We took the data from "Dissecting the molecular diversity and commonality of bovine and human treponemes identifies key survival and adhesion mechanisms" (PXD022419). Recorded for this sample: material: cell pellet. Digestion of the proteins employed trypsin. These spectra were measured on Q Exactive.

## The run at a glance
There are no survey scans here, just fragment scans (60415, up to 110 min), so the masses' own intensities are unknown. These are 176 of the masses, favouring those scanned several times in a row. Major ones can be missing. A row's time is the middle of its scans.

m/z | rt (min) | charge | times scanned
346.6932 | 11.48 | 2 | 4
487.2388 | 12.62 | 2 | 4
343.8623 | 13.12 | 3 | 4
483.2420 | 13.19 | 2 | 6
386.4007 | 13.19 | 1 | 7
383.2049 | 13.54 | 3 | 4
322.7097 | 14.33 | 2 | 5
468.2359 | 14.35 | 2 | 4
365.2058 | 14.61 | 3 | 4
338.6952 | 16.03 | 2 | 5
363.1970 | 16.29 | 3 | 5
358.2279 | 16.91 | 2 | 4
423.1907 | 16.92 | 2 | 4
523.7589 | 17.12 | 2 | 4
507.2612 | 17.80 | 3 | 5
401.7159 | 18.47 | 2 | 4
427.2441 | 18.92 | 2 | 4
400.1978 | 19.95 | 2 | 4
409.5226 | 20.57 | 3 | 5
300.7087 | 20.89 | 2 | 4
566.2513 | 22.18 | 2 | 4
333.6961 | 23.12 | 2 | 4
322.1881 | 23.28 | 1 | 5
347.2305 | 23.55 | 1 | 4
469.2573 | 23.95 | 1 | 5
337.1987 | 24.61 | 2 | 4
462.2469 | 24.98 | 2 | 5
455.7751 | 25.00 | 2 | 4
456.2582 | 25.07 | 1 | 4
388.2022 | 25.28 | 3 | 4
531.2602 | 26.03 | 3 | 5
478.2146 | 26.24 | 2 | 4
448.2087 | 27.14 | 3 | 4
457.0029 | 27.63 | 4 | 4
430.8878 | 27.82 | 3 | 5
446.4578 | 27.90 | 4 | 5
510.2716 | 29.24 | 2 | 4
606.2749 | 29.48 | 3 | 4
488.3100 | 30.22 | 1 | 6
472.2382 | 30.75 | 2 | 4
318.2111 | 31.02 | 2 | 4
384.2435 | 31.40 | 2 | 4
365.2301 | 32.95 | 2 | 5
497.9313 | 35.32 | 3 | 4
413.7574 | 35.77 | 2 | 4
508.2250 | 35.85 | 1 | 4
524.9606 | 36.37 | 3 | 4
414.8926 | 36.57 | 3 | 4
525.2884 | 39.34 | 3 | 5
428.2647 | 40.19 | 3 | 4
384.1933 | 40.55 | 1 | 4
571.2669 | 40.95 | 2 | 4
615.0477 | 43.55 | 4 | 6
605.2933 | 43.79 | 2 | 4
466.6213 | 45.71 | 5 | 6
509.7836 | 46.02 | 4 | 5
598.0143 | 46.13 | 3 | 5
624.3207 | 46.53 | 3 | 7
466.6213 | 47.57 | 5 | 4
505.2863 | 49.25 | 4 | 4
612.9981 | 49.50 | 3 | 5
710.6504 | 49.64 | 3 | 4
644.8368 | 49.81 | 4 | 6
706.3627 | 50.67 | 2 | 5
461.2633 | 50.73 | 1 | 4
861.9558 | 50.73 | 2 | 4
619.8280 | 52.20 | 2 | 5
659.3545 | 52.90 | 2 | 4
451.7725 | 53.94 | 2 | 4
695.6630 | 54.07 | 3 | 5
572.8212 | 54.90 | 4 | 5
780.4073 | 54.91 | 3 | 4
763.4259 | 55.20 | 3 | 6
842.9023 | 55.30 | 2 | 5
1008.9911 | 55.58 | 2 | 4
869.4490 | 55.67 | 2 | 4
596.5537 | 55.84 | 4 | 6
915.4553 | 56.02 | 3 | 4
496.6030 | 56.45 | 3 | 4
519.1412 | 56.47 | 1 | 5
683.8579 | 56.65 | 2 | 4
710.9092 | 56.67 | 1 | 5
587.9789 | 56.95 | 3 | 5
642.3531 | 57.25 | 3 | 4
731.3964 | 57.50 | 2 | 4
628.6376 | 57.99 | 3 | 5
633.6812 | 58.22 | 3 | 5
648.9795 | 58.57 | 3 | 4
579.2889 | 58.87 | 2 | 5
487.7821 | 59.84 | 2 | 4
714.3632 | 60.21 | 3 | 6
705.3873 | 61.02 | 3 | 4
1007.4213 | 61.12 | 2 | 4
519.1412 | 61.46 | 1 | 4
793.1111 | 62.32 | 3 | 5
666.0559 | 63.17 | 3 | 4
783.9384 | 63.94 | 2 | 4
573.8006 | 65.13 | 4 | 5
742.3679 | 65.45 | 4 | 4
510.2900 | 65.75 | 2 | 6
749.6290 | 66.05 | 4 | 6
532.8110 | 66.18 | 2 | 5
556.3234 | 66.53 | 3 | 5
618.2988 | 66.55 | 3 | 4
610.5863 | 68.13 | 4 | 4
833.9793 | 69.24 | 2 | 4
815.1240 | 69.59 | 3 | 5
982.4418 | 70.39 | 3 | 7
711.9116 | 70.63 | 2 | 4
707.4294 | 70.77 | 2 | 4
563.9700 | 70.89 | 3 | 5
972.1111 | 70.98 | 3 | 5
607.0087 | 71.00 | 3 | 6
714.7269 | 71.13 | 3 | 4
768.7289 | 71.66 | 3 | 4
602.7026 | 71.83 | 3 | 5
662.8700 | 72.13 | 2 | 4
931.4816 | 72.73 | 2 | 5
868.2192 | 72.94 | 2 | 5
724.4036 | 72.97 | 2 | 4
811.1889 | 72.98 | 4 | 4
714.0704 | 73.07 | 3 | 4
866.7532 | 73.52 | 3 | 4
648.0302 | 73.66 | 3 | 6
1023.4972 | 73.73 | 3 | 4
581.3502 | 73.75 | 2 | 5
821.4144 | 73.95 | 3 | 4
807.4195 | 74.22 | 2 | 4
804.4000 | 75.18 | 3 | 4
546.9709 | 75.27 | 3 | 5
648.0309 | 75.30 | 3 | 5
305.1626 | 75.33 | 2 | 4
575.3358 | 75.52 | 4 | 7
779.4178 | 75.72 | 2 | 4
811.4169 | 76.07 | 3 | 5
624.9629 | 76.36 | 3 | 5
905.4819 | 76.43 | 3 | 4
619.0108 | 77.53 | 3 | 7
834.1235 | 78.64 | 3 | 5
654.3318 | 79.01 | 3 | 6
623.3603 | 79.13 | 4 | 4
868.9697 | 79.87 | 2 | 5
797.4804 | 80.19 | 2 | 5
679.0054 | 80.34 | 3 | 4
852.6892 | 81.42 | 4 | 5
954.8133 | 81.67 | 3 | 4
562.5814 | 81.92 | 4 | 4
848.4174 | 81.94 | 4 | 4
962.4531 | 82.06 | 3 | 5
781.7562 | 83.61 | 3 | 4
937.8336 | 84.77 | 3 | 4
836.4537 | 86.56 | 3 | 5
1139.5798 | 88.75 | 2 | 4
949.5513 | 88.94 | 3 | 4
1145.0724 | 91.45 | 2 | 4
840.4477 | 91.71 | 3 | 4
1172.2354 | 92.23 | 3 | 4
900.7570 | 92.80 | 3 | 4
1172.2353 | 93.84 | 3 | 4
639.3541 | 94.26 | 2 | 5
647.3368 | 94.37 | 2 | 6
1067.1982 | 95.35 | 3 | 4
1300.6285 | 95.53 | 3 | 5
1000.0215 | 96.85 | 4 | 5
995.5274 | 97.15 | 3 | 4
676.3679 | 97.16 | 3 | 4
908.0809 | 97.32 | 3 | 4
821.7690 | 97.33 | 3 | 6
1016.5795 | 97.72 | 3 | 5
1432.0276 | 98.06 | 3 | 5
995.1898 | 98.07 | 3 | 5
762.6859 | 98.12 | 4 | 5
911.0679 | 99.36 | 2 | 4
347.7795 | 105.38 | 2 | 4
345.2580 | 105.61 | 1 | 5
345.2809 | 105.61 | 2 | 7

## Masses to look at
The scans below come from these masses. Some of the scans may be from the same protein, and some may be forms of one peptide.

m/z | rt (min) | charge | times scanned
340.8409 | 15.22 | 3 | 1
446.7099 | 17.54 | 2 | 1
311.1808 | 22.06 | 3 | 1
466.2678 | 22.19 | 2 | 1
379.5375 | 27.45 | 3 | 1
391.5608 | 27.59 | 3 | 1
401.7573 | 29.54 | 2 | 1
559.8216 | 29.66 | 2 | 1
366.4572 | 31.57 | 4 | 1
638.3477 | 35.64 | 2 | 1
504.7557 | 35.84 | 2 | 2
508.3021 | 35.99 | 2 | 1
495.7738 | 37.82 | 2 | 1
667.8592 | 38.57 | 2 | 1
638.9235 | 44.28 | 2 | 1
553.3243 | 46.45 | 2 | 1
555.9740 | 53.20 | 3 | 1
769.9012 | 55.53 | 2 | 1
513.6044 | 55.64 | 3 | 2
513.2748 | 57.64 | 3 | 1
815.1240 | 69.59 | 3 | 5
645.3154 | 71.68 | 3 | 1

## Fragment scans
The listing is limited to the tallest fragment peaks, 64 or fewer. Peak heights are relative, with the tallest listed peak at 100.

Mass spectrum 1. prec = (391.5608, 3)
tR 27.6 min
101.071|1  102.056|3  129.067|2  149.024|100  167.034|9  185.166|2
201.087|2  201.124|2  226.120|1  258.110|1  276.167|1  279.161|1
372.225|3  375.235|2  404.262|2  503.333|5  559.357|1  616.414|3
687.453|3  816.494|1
Assignments: immonium E at 102.056, a2+ at 201.124, y3+ at 404.262, y4+ at 503.333, y5+ at 616.414, y6+ at 687.453, y7+ at 816.494
Best hit: VEGAEALVTRK (very likely)

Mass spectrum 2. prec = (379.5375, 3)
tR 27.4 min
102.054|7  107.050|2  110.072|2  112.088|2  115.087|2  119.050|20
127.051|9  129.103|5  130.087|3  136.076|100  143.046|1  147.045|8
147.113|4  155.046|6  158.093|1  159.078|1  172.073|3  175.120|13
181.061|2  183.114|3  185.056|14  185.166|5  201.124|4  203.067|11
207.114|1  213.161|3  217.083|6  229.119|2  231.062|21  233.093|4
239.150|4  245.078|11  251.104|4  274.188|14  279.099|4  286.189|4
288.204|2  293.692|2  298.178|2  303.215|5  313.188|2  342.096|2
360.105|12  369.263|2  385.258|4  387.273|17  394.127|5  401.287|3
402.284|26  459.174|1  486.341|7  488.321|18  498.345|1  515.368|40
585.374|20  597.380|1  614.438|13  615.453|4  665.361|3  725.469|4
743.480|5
Assignments: immonium E at 102.054, immonium R-NH3 at 112.088, y1-H2O+ at 129.103, y1-NH3+ at 130.087, immonium Y at 136.076, y1+ at 147.113, VI-CO internal at 185.166, EV-CO internal at 201.124, DD-CO internal at 203.067, VI internal at 213.161, DE-CO internal at 217.083, EV internal at 229.119, DD internal at 231.062, DE internal at 245.078, a2+ at 251.104, b2+ at 279.099, y2-NH3+ at 286.189, y2+ at 303.215, DDE-H2O internal at 342.096, DDE internal at 360.105, IVR internal at 369.263, y3-NH3+ at 385.258, b3+ at 394.127, y3+ at 402.284, DDEV internal at 459.174, y4-NH3+ at 498.345, y4+ at 515.368, y5+ at 614.438, y6-H2O+ at 725.469, y6+ at 743.480
Best hit: YDDEVIVRK (near certain)

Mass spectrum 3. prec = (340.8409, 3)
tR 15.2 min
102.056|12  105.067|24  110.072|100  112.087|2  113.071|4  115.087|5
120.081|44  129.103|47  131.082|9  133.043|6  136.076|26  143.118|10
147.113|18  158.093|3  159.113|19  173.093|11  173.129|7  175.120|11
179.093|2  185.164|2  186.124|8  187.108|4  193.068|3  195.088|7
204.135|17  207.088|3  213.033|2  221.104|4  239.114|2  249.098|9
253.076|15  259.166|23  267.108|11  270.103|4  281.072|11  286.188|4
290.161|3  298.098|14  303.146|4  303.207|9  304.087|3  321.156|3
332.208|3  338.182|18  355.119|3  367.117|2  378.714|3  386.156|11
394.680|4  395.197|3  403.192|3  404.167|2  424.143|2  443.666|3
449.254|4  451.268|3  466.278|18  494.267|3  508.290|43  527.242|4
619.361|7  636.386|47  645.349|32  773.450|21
Assignments: immonium H at 110.072, immonium R-NH3 at 112.087, y1-H2O+ at 129.103, immonium C(cam) at 133.043, immonium Y at 136.076, y1+ at 147.113, b3++ at 193.068, y2-NH3+ at 286.188, C[Carbamidomethyl]HG internal at 355.119, b3-H2O+ at 367.117, y6-NH3++ at 378.714, b4-H2O+ at 424.143, y3-NH3+ at 449.254, y3+ at 466.278, y5-NH3+ at 619.361, y5+ at 636.386, y6+ at 773.450
Best hit: SC[Carbamidomethyl]HGLYRK (very likely)

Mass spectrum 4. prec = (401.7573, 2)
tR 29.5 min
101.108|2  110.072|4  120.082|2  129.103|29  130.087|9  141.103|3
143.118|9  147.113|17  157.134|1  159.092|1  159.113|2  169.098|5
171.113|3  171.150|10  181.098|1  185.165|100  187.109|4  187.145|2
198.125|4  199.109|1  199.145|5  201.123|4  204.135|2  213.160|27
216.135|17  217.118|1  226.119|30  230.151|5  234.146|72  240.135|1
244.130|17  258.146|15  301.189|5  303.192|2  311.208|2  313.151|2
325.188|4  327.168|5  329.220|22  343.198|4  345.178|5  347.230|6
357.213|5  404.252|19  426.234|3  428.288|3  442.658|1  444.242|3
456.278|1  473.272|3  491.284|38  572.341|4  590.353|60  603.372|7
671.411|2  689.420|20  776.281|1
Assignments: immonium K at 101.108, y1-H2O+ at 129.103, y1-NH3+ at 130.087, GI-CO internal at 143.118, y1+ at 147.113, VS-CO internal at 159.113, VS-H2O internal at 169.098, GI internal at 171.113, VV-CO internal at 171.150, a2+ at 185.165, VS internal at 187.109, VV internal at 199.145, IS internal at 201.123, b2+ at 213.160, y2-H2O+ at 216.135, y2-NH3+ at 217.118, VSG-H2O internal at 226.119, y2+ at 234.146, SGI-H2O internal at 240.135, VSG internal at 244.130, SGI internal at 258.146, y3-H2O+ at 329.220, VVSG internal at 343.198, SGIS internal at 345.178, y3+ at 347.230, VSGI internal at 357.213, y4+ at 404.252, a5+ at 428.288, b5+ at 456.278, y5-H2O+ at 473.272, y5+ at 491.284, y6-H2O+ at 572.341, y6+ at 590.353, y7-H2O+ at 671.411, y7+ at 689.420
Best hit: IVVSGISK (near certain)

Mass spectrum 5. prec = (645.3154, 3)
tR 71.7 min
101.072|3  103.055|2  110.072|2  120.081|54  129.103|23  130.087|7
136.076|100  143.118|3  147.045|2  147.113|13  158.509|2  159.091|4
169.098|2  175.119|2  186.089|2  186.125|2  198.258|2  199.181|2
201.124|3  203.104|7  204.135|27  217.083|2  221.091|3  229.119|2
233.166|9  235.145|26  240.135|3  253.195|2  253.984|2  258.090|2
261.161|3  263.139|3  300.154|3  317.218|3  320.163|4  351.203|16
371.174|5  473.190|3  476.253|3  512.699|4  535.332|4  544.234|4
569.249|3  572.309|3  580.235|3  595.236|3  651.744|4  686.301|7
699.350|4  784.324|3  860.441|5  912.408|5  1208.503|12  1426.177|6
Assignments: -
Best hit: no confident match

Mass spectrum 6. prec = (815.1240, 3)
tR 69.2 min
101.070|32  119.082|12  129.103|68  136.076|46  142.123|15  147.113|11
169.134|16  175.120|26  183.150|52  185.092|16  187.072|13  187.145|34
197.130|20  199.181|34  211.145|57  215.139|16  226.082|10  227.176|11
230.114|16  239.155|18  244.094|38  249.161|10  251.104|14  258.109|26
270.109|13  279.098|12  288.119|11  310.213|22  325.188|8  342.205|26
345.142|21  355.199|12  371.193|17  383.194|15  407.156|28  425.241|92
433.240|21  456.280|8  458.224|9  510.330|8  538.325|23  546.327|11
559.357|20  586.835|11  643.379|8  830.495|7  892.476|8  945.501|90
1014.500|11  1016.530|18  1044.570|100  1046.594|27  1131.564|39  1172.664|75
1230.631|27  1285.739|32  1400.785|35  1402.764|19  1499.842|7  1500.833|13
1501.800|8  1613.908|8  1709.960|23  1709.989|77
Assignments: immonium Q at 101.070, immonium Y at 136.076, y1+ at 175.120, a2+ at 187.145, b2-H2O+ at 197.130, b2+ at 215.139, EGA internal at 258.109, PLV internal at 310.213, b3-H2O+ at 325.188, TQD internal at 345.142, QDY internal at 407.156, PLVD internal at 425.241, VDIK internal at 456.280, b4+ at 458.224, PLVDI internal at 538.325, y5+ at 559.357, y11++ at 586.835, y12++ at 643.379, y9+ at 945.501, y10+ at 1044.570, y11+ at 1172.664, y12+ at 1285.739, y13+ at 1400.785, y14+ at 1499.842, y16+ at 1709.989
Best hit: LTQDYLPLVDIKVEGAEALVTR (near certain)

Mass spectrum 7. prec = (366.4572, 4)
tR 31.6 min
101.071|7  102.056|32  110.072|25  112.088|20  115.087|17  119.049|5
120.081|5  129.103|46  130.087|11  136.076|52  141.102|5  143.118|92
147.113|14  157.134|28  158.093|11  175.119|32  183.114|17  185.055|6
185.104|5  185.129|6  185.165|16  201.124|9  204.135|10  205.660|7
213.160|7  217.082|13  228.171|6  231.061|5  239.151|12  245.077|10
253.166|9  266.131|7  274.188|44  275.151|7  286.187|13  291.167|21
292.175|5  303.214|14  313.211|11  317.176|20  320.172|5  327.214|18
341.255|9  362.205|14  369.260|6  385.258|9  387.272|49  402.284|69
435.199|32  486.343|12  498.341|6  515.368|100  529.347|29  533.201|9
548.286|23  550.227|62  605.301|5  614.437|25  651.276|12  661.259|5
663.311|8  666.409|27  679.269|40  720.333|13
Compared with scan 2, the neutral mass is about 326.21 Da heavier. Recurring here: scan 2's y1+, y2+, y3+, y4+ and y5+. Shifted by that mass: scan 2's b2+ to 605.301 (b5+ here), b3+ to 720.333 (b6+ here).
Assignments: immonium E at 102.056, immonium R-NH3 at 112.088, y1-H2O+ at 129.103, y1-NH3+ at 130.087, immonium Y at 136.076, a2+ at 143.118, y1+ at 147.113, y2-NH3+ at 286.187, y2+ at 303.214, b3+ at 327.214, IVR internal at 369.260, y3-NH3+ at 385.258, y3+ at 402.284, RYD internal at 435.199, y4-NH3+ at 498.341, y4+ at 515.368, IRYD internal at 548.286, RYDD internal at 550.227, b5+ at 605.301, y5+ at 614.437, b6+ at 720.333
Best hit: GIRYDDEVIVRK (near certain)

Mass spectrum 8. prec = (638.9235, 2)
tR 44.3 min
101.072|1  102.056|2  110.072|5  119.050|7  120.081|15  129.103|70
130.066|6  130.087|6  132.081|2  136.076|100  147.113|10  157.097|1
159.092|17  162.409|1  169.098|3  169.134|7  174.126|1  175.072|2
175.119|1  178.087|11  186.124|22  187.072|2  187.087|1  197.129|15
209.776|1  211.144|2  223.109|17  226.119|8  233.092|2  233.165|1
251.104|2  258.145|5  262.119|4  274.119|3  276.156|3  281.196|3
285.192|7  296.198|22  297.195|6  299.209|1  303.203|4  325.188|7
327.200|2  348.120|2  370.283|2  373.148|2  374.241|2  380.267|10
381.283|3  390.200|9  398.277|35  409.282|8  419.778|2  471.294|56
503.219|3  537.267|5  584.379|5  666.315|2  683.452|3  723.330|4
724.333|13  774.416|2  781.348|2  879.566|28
Assignments: a2+ at 129.103, y1-NH3+ at 130.087, y1+ at 147.113, b2+ at 157.097, PAG internal at 226.119, b3+ at 285.192, PVV internal at 296.198, GKL internal at 299.209, y3+ at 303.203, PAGV internal at 325.188, a4+ at 370.283, y4+ at 374.241, b4-H2O+ at 380.267, b4+ at 398.277, LPVV internal at 409.282, y5+ at 471.294, y6+ at 584.379, y7+ at 683.452, y9+ at 879.566
Best hit: VGKLPVVIPAGVK (near certain)
Looks chimeric with: YSDWGEFNEK, charge 2, m/z 637.77; its peaks: b2+ at 251.104, y2+ at 276.156, y3+ at 390.200, y4+ at 537.267, y5+ at 666.315, y6+ at 723.330

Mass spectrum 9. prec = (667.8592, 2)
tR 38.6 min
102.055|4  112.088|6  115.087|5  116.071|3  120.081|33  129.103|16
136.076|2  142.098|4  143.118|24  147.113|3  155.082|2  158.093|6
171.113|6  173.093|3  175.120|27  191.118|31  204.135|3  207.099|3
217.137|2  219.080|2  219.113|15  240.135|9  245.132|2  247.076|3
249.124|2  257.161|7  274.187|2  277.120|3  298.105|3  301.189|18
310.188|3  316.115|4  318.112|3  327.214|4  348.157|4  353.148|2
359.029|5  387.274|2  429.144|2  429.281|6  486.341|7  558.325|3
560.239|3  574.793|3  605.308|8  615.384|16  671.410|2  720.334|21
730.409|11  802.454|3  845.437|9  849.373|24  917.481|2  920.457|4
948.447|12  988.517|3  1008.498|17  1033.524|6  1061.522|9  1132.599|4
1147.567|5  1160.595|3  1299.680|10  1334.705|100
Relative to scan 7, the neutral mass is about 128.10 Da lighter. Recurring here: scan 7's b3+, b5+ and b6+. Shifted by that mass: that scan's y2+ to 175.120 (y1+ here), y3+ to 274.187 (y2+ here), y4+ to 387.274 (y3+ here), y5+ to 486.341 (y4+ here).
Assignments: immonium E at 102.055, immonium R-NH3 at 112.088, immonium Y at 136.076, a2+ at 143.118, y1-NH3+ at 158.093, b2+ at 171.113, y1+ at 175.120, y2-NH3+ at 257.161, y2+ at 274.187, b3-NH3+ at 310.188, b3+ at 327.214, y3+ at 387.274, y4+ at 486.341, b5+ at 605.308, y5+ at 615.384, b6+ at 720.334, y6+ at 730.409, y7+ at 845.437, b7+ at 849.373, b8+ at 948.447, y8+ at 1008.498, b9+ at 1061.522, a10+ at 1132.599, y9-NH3+ at 1147.567, b10+ at 1160.595, precursor+ at 1334.705
Best hit: GIRYDDEVIVR (near certain)
Looks chimeric with: AFEADMLEKPGK, charge 2, m/z 668.34; its peaks: y1+ at 147.113, y2+ at 204.135, b2+ at 219.113, y3+ at 301.189, b3+ at 348.157, y4+ at 429.281, y5+ at 558.325, y6+ at 671.410, y7+ at 802.454, y8+ at 917.481, y9+ at 988.517

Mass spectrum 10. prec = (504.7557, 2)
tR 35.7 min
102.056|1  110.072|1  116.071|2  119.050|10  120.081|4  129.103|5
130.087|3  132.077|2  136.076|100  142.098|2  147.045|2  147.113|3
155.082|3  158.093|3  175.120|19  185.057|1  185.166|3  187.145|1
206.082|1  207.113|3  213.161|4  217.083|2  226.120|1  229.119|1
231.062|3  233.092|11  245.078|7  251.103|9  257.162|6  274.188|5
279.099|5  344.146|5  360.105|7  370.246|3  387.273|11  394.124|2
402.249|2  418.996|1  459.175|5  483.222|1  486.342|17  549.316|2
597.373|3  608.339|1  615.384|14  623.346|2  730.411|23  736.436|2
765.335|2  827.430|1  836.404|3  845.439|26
Relative to scan 2, this peptide measures about 128.09 Da lighter. The peaks in common include scan 2's b2+ and b3+. Moved by the same mass: scan 2's y2+ to 175.120 (y1+ here), y3+ to 274.188 (y2+ here), y4+ to 387.273 (y3+ here), y5+ to 486.342 (y4+ here), y6+ to 615.384 (y5+ here).
Assignments: immonium E at 102.056, immonium Y at 136.076, y1-NH3+ at 158.093, y1+ at 175.120, VI-CO internal at 185.166, VI internal at 213.161, DE-CO internal at 217.083, EV internal at 229.119, DD internal at 231.062, DE internal at 245.078, a2+ at 251.103, y2-NH3+ at 257.162, y2+ at 274.188, b2+ at 279.099, DEV internal at 344.146, DDE internal at 360.105, y3-NH3+ at 370.246, y3+ at 387.273, b3+ at 394.124, DDEV internal at 459.175, y4+ at 486.342, y5-H2O+ at 597.373, y5+ at 615.384, y6+ at 730.411, y7-H2O+ at 827.430, y7+ at 845.439
Best hit: YDDEVIVR (near certain)

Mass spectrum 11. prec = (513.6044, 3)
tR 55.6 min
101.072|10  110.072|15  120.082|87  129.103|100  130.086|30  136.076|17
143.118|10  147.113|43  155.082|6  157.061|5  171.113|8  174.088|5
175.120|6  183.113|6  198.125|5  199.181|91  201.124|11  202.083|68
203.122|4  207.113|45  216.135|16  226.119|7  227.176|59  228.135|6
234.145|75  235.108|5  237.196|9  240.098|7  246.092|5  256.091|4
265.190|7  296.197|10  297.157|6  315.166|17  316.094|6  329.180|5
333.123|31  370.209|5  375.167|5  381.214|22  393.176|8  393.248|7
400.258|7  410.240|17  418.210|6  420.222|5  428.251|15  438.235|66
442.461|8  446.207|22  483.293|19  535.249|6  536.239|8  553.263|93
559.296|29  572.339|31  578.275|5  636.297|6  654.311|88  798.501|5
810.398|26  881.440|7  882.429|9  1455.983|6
Assignments: immonium F at 120.082, y1-H2O+ at 129.103, y1-NH3+ at 130.086, VA-CO internal at 143.118, y1+ at 147.113, VA internal at 171.113, SN-CO internal at 174.088, LS-H2O internal at 183.113, a2+ at 199.181, LS internal at 201.124, SN internal at 202.083, FS-CO internal at 207.113, y2-H2O+ at 216.135, b2+ at 227.176, VAG internal at 228.135, y2+ at 234.145, FS internal at 235.108, NM internal at 246.092, b3-H2O+ at 296.197, LSN-H2O internal at 297.157, LSN internal at 315.166, AGVT internal at 329.180, SNM internal at 333.123, y3+ at 381.214, a4+ at 400.258, b4-H2O+ at 410.240, y4-H2O+ at 420.222, b4+ at 428.251, y4+ at 438.235, LSNM internal at 446.207, y5-H2O+ at 535.249, y5-NH3+ at 536.239, y5+ at 553.263, b5+ at 559.296, y6-H2O+ at 636.297, y6+ at 654.311, y8+ at 810.398, y9+ at 881.440
Best hit: LLSNMVAGVTN[Deamidated]GFSK (near certain)

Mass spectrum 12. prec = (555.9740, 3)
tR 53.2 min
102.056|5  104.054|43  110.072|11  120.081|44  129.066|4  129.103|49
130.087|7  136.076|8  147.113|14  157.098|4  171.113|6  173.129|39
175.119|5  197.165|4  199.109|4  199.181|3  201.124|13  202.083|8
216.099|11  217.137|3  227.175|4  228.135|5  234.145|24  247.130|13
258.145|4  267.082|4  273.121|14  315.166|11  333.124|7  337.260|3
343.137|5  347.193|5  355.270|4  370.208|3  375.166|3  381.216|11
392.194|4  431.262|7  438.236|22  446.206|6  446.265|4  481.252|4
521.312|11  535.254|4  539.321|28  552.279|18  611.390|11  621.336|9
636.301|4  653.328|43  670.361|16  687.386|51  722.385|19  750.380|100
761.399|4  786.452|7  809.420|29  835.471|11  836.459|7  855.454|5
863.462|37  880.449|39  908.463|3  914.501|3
Relative to scan 11, this peptide measures about 127.11 Da heavier. Recurring here: that scan's y1+, y2+, y3+ and y4+.
Assignments: immonium M at 104.054, immonium F at 120.081, AG internal at 129.066, y1-H2O+ at 129.103, y1-NH3+ at 130.087, y1+ at 147.113, GV internal at 157.098, VA internal at 171.113, LS-CO internal at 173.129, LL-CO internal at 199.181, LS internal at 201.124, SN internal at 202.083, TN internal at 216.099, LL internal at 227.175, VAG internal at 228.135, y2+ at 234.145, GVT internal at 258.145, TNG internal at 273.121, LSN internal at 315.166, SNM internal at 333.124, b3-H2O+ at 337.260, b3+ at 355.270, y3+ at 381.216, y4+ at 438.236, LSNM internal at 446.206, y10-H2O++ at 481.252, y5-NH3+ at 535.254, b5-NH3+ at 539.321, y5+ at 552.279, y6-NH3+ at 636.301, y6+ at 653.328, b6-NH3+ at 670.361, b6+ at 687.386, b7+ at 786.452, y8+ at 809.420, y9+ at 880.449, b9+ at 914.501
Best hit: KLLSNMVAGVTNGFSK (near certain)

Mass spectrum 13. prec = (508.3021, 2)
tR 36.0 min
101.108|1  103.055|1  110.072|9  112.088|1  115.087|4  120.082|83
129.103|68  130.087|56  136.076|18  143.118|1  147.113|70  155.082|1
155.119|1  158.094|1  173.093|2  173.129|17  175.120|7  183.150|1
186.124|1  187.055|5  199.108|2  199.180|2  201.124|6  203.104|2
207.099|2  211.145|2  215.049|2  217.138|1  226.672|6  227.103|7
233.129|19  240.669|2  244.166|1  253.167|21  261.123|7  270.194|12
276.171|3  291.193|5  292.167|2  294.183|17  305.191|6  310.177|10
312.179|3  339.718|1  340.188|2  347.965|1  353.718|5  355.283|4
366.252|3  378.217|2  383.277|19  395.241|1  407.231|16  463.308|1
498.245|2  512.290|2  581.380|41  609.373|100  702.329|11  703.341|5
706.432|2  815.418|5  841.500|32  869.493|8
Assignments: immonium K at 101.108, immonium R-NH3 at 112.088, y1-H2O+ at 129.103, y1-NH3+ at 130.087, immonium Y at 136.076, y1+ at 147.113, LP-CO internal at 183.150, PE-CO internal at 199.108, LP internal at 211.145, PE internal at 227.103, PY-CO internal at 233.129, b4++ at 240.669, b2-NH3+ at 253.167, PY internal at 261.123, b2+ at 270.194, y2-H2O+ at 292.167, b5++ at 305.191, y2+ at 310.177, LPE internal at 340.188, b6++ at 353.718, a3+ at 355.283, b3-NH3+ at 366.252, b3+ at 383.277, y3+ at 407.231, b4-NH3+ at 463.308, a5+ at 581.380, b5+ at 609.373, b6+ at 706.432, a7+ at 841.500, b7+ at 869.493
Best hit: LRLPEPYK (near certain)

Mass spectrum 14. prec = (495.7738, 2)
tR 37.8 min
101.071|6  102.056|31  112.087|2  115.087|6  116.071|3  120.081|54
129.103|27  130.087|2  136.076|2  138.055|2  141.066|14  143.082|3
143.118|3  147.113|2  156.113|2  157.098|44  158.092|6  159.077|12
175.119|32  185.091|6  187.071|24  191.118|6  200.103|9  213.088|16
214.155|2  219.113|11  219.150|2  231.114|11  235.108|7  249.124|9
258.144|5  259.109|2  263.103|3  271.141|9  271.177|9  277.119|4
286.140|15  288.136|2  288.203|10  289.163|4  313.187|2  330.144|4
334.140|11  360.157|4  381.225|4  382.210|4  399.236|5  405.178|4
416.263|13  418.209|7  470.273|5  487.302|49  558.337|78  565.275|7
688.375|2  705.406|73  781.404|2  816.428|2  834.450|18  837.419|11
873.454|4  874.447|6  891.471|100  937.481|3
Assignments: immonium Q at 101.071, immonium E at 102.056, immonium R-NH3 at 112.087, AA-CO internal at 115.087, immonium F at 120.081, a2+ at 129.103, AA internal at 143.082, b2+ at 157.098, y1-NH3+ at 158.092, GE-CO internal at 159.077, y1+ at 175.119, GE internal at 187.071, FA-CO internal at 191.118, AQ internal at 200.103, FA internal at 219.113, EF-CO internal at 249.124, a3+ at 258.144, EF-H2O internal at 259.109, AAQ internal at 271.141, y2-NH3+ at 271.177, EF internal at 277.119, b3+ at 286.140, y2+ at 288.203, AQI internal at 313.187, GEF internal at 334.140, y3-NH3+ at 399.236, GEFA internal at 405.178, y3+ at 416.263, FAAQ internal at 418.209, y4-NH3+ at 470.273, y4+ at 487.302, y5+ at 558.337, y6-NH3+ at 688.375, y6+ at 705.406, b8+ at 816.428, y7+ at 834.450, y8-H2O+ at 873.454, y8-NH3+ at 874.447, y8+ at 891.471
Best hit: VGEFAAQIR (near certain)

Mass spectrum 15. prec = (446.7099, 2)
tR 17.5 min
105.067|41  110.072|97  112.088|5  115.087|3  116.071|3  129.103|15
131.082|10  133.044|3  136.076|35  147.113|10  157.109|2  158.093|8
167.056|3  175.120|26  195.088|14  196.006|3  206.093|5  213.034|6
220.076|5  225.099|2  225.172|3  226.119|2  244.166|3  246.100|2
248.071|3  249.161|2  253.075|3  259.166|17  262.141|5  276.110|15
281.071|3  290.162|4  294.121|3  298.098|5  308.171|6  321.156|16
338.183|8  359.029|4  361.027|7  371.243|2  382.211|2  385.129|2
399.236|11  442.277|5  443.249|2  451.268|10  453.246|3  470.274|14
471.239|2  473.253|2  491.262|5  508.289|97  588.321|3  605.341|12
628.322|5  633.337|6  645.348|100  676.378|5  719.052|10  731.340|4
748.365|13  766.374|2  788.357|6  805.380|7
Against scan 3, this peptide measures about 128.10 Da lighter. Shifted by that mass: scan 3's y3+ to 338.183 (y2+ here), y5+ to 508.289 (y4+ here), y6+ to 645.348 (y5+ here).
Assignments: immonium H at 110.072, immonium R-NH3 at 112.088, immonium C(cam) at 133.044, immonium Y at 136.076, y1-H2O+ at 157.109, y1-NH3+ at 158.093, y1+ at 175.120, HG internal at 195.088, a2+ at 220.076, b2+ at 248.071, C[Carbamidomethyl]H internal at 298.098, HGL internal at 308.171, y2-NH3+ at 321.156, y2+ at 338.183, b3+ at 385.129, y3+ at 451.268, HGLY internal at 471.239, y4-NH3+ at 491.262, y4+ at 508.289, y5-NH3+ at 628.322, y5+ at 645.348, y6-NH3+ at 788.357, y6+ at 805.380
Best hit: SC[Carbamidomethyl]HGLYR (near certain)

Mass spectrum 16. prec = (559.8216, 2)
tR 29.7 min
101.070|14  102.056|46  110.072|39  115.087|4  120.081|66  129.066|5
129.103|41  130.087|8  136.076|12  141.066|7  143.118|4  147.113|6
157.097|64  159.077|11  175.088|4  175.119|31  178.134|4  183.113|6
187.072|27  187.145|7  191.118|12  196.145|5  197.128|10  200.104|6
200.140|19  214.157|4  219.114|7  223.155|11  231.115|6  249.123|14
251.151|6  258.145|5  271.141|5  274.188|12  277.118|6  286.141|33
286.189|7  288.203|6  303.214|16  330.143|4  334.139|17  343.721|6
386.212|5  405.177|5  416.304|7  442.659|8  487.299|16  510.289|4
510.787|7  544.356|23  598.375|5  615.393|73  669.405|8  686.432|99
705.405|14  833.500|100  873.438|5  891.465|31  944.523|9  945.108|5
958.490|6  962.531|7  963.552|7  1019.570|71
Against scan 14, this peptide measures about 128.10 Da heavier. The peaks in common include that scan's b2+ and b3+. Shifted by that mass: that scan's y1+ to 303.214 (y2+ here), y2+ to 416.304 (y3+ here), y3+ to 544.356 (y4+ here), y4+ to 615.393 (y5+ here), y5+ to 686.432 (y6+ here).
Assignments: immonium Q at 101.070, immonium E at 102.056, immonium F at 120.081, a2+ at 129.103, y1-NH3+ at 130.087, y1+ at 147.113, b2+ at 157.097, GE-CO internal at 159.077, GE internal at 187.072, FA-CO internal at 191.118, AQ internal at 200.104, FA internal at 219.114, EF-CO internal at 249.123, a3+ at 258.145, AAQ internal at 271.141, EF internal at 277.118, b3+ at 286.141, y2-NH3+ at 286.189, y2+ at 303.214, GEF internal at 334.139, y6++ at 343.721, GEFA internal at 405.177, y3+ at 416.304, y9++ at 510.289, y4+ at 544.356, y5-NH3+ at 598.375, y5+ at 615.393, y6-NH3+ at 669.405, y6+ at 686.432, y7+ at 833.500, y8-H2O+ at 944.523, y8+ at 962.531, y9+ at 1019.570
Best hit: VGEFAAQIRK (near certain)

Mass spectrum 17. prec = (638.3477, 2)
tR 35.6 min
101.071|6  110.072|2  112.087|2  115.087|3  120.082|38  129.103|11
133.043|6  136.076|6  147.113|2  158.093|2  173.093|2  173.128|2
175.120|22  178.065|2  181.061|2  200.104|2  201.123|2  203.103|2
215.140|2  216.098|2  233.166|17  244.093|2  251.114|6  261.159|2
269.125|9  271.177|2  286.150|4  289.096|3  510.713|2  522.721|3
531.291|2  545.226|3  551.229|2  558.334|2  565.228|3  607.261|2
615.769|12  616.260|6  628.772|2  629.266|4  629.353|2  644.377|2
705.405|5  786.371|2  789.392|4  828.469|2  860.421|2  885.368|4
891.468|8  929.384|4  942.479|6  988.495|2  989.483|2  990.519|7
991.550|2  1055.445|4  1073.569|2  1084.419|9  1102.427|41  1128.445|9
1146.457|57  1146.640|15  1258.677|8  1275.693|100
Compared with scan 14, the neutral mass is about 285.15 Da heavier. Recurring here: that scan's y1+, y5+, y6+ and y8+.
Assignments: immonium Q at 101.071, immonium R-NH3 at 112.087, immonium F at 120.082, y1-NH3+ at 158.093, y1+ at 175.120, b2-NH3+ at 269.125, y2-NH3+ at 271.177, b2+ at 286.150, y5+ at 558.334, y6+ at 705.405, b7+ at 789.392, b8+ at 860.421, y8+ at 891.468, b9+ at 988.495, y9+ at 990.519, y10+ at 1146.640
Best hit: ERVGEFAAQIR (near certain)

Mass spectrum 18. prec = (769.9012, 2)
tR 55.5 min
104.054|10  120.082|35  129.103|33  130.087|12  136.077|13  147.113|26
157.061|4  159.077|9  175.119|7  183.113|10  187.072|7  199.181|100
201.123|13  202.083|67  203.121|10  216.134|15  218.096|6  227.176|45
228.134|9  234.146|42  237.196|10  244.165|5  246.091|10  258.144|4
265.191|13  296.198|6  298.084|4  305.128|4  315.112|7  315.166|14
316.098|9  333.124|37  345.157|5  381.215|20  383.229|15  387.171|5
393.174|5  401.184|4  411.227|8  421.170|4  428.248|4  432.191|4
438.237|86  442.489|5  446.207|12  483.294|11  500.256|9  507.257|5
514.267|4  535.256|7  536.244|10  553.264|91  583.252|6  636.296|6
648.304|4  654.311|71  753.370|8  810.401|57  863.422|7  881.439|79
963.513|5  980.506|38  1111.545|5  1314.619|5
Same neutral mass as scan 11, in a different charge state and at about the same time. Recurring here: scan 11's y1+, y2+, y3+, y4+, y5+, y6+, y8+ and y9+.
Assignments: immonium M at 104.054, immonium F at 120.082, y1-H2O+ at 129.103, y1-NH3+ at 130.087, y1+ at 147.113, LS-H2O internal at 183.113, a2+ at 199.181, LS internal at 201.123, SN internal at 202.083, y2-H2O+ at 216.134, NM-CO internal at 218.096, b2+ at 227.176, VAG internal at 228.134, y2+ at 234.146, NM internal at 246.091, GVT internal at 258.144, b3-H2O+ at 296.198, SNM-H2O internal at 315.112, LSN internal at 315.166, SNM internal at 333.124, NMV internal at 345.157, y3+ at 381.215, b4-NH3+ at 411.227, TN[Deamidated]GF internal at 421.170, b4+ at 428.248, SNMV internal at 432.191, y4+ at 438.237, LSNM internal at 446.207, y5-H2O+ at 535.256, y5+ at 553.264, y6-H2O+ at 636.296, y13-NH3++ at 648.304, y6+ at 654.311, y8+ at 810.401, y9-H2O+ at 863.422, y9+ at 881.439, y10+ at 980.506, y11+ at 1111.545
Best hit: LLSNMVAGVTN[Deamidated]GFSK (near certain)

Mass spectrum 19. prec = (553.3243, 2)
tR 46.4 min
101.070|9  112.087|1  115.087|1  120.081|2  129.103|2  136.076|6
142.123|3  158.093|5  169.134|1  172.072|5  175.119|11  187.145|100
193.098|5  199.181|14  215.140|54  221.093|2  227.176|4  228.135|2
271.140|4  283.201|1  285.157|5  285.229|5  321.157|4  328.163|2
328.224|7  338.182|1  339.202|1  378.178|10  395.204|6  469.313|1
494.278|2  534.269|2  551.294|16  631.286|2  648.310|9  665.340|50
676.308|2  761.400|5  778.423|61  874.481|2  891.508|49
Assignments: immonium R-NH3 at 112.087, immonium Y at 136.076, y1-NH3+ at 158.093, NG internal at 172.072, y1+ at 175.119, a2+ at 187.145, GY-CO internal at 193.098, LI-CO internal at 199.181, b2+ at 215.140, GY internal at 221.093, LI internal at 227.176, IN internal at 228.135, NGV internal at 271.140, ING internal at 285.157, y2-NH3+ at 321.157, NGVG internal at 328.163, b3+ at 328.224, y2+ at 338.182, y3-NH3+ at 378.178, y3+ at 395.204, y4+ at 494.278, y5-NH3+ at 534.269, y5+ at 551.294, y6-NH3+ at 648.310, y6+ at 665.340, y7-NH3+ at 761.400, y7+ at 778.423, y8-NH3+ at 874.481, y8+ at 891.508
Best hit: TLIINGVGYR (near certain)

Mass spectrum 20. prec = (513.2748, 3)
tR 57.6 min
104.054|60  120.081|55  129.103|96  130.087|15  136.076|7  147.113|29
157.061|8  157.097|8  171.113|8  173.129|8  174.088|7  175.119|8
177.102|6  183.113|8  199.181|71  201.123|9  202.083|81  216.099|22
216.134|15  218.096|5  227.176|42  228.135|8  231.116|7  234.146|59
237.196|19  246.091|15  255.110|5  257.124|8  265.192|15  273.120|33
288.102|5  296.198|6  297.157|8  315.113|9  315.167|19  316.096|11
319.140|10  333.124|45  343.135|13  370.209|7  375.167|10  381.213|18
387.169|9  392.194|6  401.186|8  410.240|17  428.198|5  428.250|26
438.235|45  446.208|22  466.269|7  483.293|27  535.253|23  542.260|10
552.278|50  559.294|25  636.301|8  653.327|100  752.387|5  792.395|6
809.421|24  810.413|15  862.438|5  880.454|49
Against scan 18, the neutral mass is about 0.99 Da lighter. Recurring here: scan 18's b2+, b4+, y1+, y2+, y3+ and y4+. Moved by the same mass: that scan's y5+ to 552.278, y6+ to 653.327, y8+ to 809.421, y9+ to 880.454.
Assignments: immonium M at 104.054, immonium F at 120.081, y1-H2O+ at 129.103, y1-NH3+ at 130.087, y1+ at 147.113, GV internal at 157.097, VA internal at 171.113, LS-CO internal at 173.129, SN-CO internal at 174.088, LS-H2O internal at 183.113, a2+ at 199.181, LS internal at 201.123, SN internal at 202.083, TN internal at 216.099, y2-H2O+ at 216.134, NM-CO internal at 218.096, b2+ at 227.176, VAG internal at 228.135, MV internal at 231.116, y2+ at 234.146, NM internal at 246.091, TNG-H2O internal at 255.110, TNG internal at 273.120, b3-H2O+ at 296.198, LSN-H2O internal at 297.157, SNM-H2O internal at 315.113, LSN internal at 315.167, NGF internal at 319.140, SNM internal at 333.124, y3+ at 381.213, b4-H2O+ at 410.240, b4+ at 428.250, y4+ at 438.235, LSNM internal at 446.208, y5-NH3+ at 535.253, b5-NH3+ at 542.260, y5+ at 552.278, b5+ at 559.294, y6-NH3+ at 636.301, y6+ at 653.327, y7+ at 752.387, y8-NH3+ at 792.395, y8+ at 809.421, y9-H2O+ at 862.438, y9+ at 880.454
Best hit: LLSNMVAGVTNGFSK (near certain)

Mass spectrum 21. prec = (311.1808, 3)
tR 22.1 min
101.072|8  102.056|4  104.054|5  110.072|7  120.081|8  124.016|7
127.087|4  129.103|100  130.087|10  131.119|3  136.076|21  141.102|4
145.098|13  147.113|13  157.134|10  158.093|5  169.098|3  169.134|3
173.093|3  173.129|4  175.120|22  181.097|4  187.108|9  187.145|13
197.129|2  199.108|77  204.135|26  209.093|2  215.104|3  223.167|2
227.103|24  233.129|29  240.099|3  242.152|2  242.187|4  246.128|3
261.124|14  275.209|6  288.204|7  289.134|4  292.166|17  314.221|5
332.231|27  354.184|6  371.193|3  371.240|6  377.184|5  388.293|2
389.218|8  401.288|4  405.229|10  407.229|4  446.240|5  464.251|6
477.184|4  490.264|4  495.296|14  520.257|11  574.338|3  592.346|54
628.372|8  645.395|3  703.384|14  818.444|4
Assignments: immonium E at 102.056, y1-H2O+ at 129.103, y1-NH3+ at 130.087, immonium Y at 136.076, y1+ at 147.113, y2-NH3+ at 187.108, y2+ at 204.135, y3-H2O+ at 314.221, y3+ at 332.231, PYK internal at 389.218, PYKG internal at 446.240, y4+ at 495.296, y5+ at 592.346, y6-H2O+ at 703.384, y7+ at 818.444
Best hit: LPEPYKGK (near certain)

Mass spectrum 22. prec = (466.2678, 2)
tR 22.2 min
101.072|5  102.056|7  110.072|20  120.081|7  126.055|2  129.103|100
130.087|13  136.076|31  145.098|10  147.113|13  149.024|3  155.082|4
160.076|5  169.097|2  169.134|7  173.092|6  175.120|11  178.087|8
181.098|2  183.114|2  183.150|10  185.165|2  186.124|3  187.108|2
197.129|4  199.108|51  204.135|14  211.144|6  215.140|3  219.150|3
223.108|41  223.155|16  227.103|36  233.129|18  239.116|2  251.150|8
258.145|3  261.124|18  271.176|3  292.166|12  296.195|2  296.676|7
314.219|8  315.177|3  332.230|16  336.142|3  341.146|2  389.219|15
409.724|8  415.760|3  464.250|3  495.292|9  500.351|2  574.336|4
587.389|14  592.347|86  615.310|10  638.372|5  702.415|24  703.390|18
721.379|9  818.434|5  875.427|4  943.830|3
Same neutral mass as scan 21, at another charge and at about the same time. Shared peaks include scan 21's y1+, y2+, y3+, y4+, y5+ and y7+.
Assignments: immonium E at 102.056, y1-H2O+ at 129.103, y1-NH3+ at 130.087, immonium Y at 136.076, y1+ at 147.113, a2+ at 183.150, y2-H2O+ at 186.124, y2-NH3+ at 187.108, y2+ at 204.135, b2+ at 211.144, y5++ at 296.676, y3-H2O+ at 314.219, y3+ at 332.230, PYK internal at 389.219, y7++ at 409.724, y4+ at 495.292, y5+ at 592.347, PEPYK internal at 615.310, y6+ at 721.379, y7+ at 818.434
Best hit: LPEPYKGK (near certain)

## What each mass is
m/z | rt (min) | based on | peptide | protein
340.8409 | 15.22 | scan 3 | SC[Carbamidomethyl]HGLYRK | rplF
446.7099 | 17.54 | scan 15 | SC[Carbamidomethyl]HGLYR | rplF
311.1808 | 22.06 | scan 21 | LPEPYKGK | rplF
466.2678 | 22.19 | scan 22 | LPEPYKGK | rplF
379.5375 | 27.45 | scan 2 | YDDEVIVRK | rplF
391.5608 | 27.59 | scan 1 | VEGAEALVTRK | rplF
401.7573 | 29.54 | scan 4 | IVVSGISK | rplF
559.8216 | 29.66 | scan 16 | VGEFAAQIRK | rplF
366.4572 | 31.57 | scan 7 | GIRYDDEVIVRK | rplF
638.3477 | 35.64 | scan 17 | ERVGEFAAQIR | rplF
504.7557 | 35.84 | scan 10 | YDDEVIVR | rplF
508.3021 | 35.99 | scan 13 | LRLPEPYK | rplF
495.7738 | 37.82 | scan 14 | VGEFAAQIR | rplF
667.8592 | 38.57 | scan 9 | GIRYDDEVIVR | rplF
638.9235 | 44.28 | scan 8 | VGKLPVVIPAGVK | rplF
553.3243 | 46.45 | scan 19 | TLIINGVGYR | rplF
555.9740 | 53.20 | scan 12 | KLLSNMVAGVTNGFSK | rplF
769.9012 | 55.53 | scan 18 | LLSNMVAGVTN[Deamidated]GFSK | rplF
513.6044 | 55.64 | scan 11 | LLSNMVAGVTN[Deamidated]GFSK | rplF
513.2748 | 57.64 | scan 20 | LLSNMVAGVTNGFSK | rplF
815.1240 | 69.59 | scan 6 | LTQDYLPLVDIKVEGAEALVTR | rplF
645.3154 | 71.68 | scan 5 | not assigned | -

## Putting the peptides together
- Scans 1, 2, 3, 4, 6, 7, 8, 9, 10, 11, 12, 13, 14, 15, 16, 17, 18, 19, 20, 21 and 22: 18 peptides of Large ribosomal subunit protein uL6 (rplF, A0A0B7H039, Treponema phagedenis). These scans cover residues 4-16, 33-55, 63-95 and 131-172 of its 179 residues.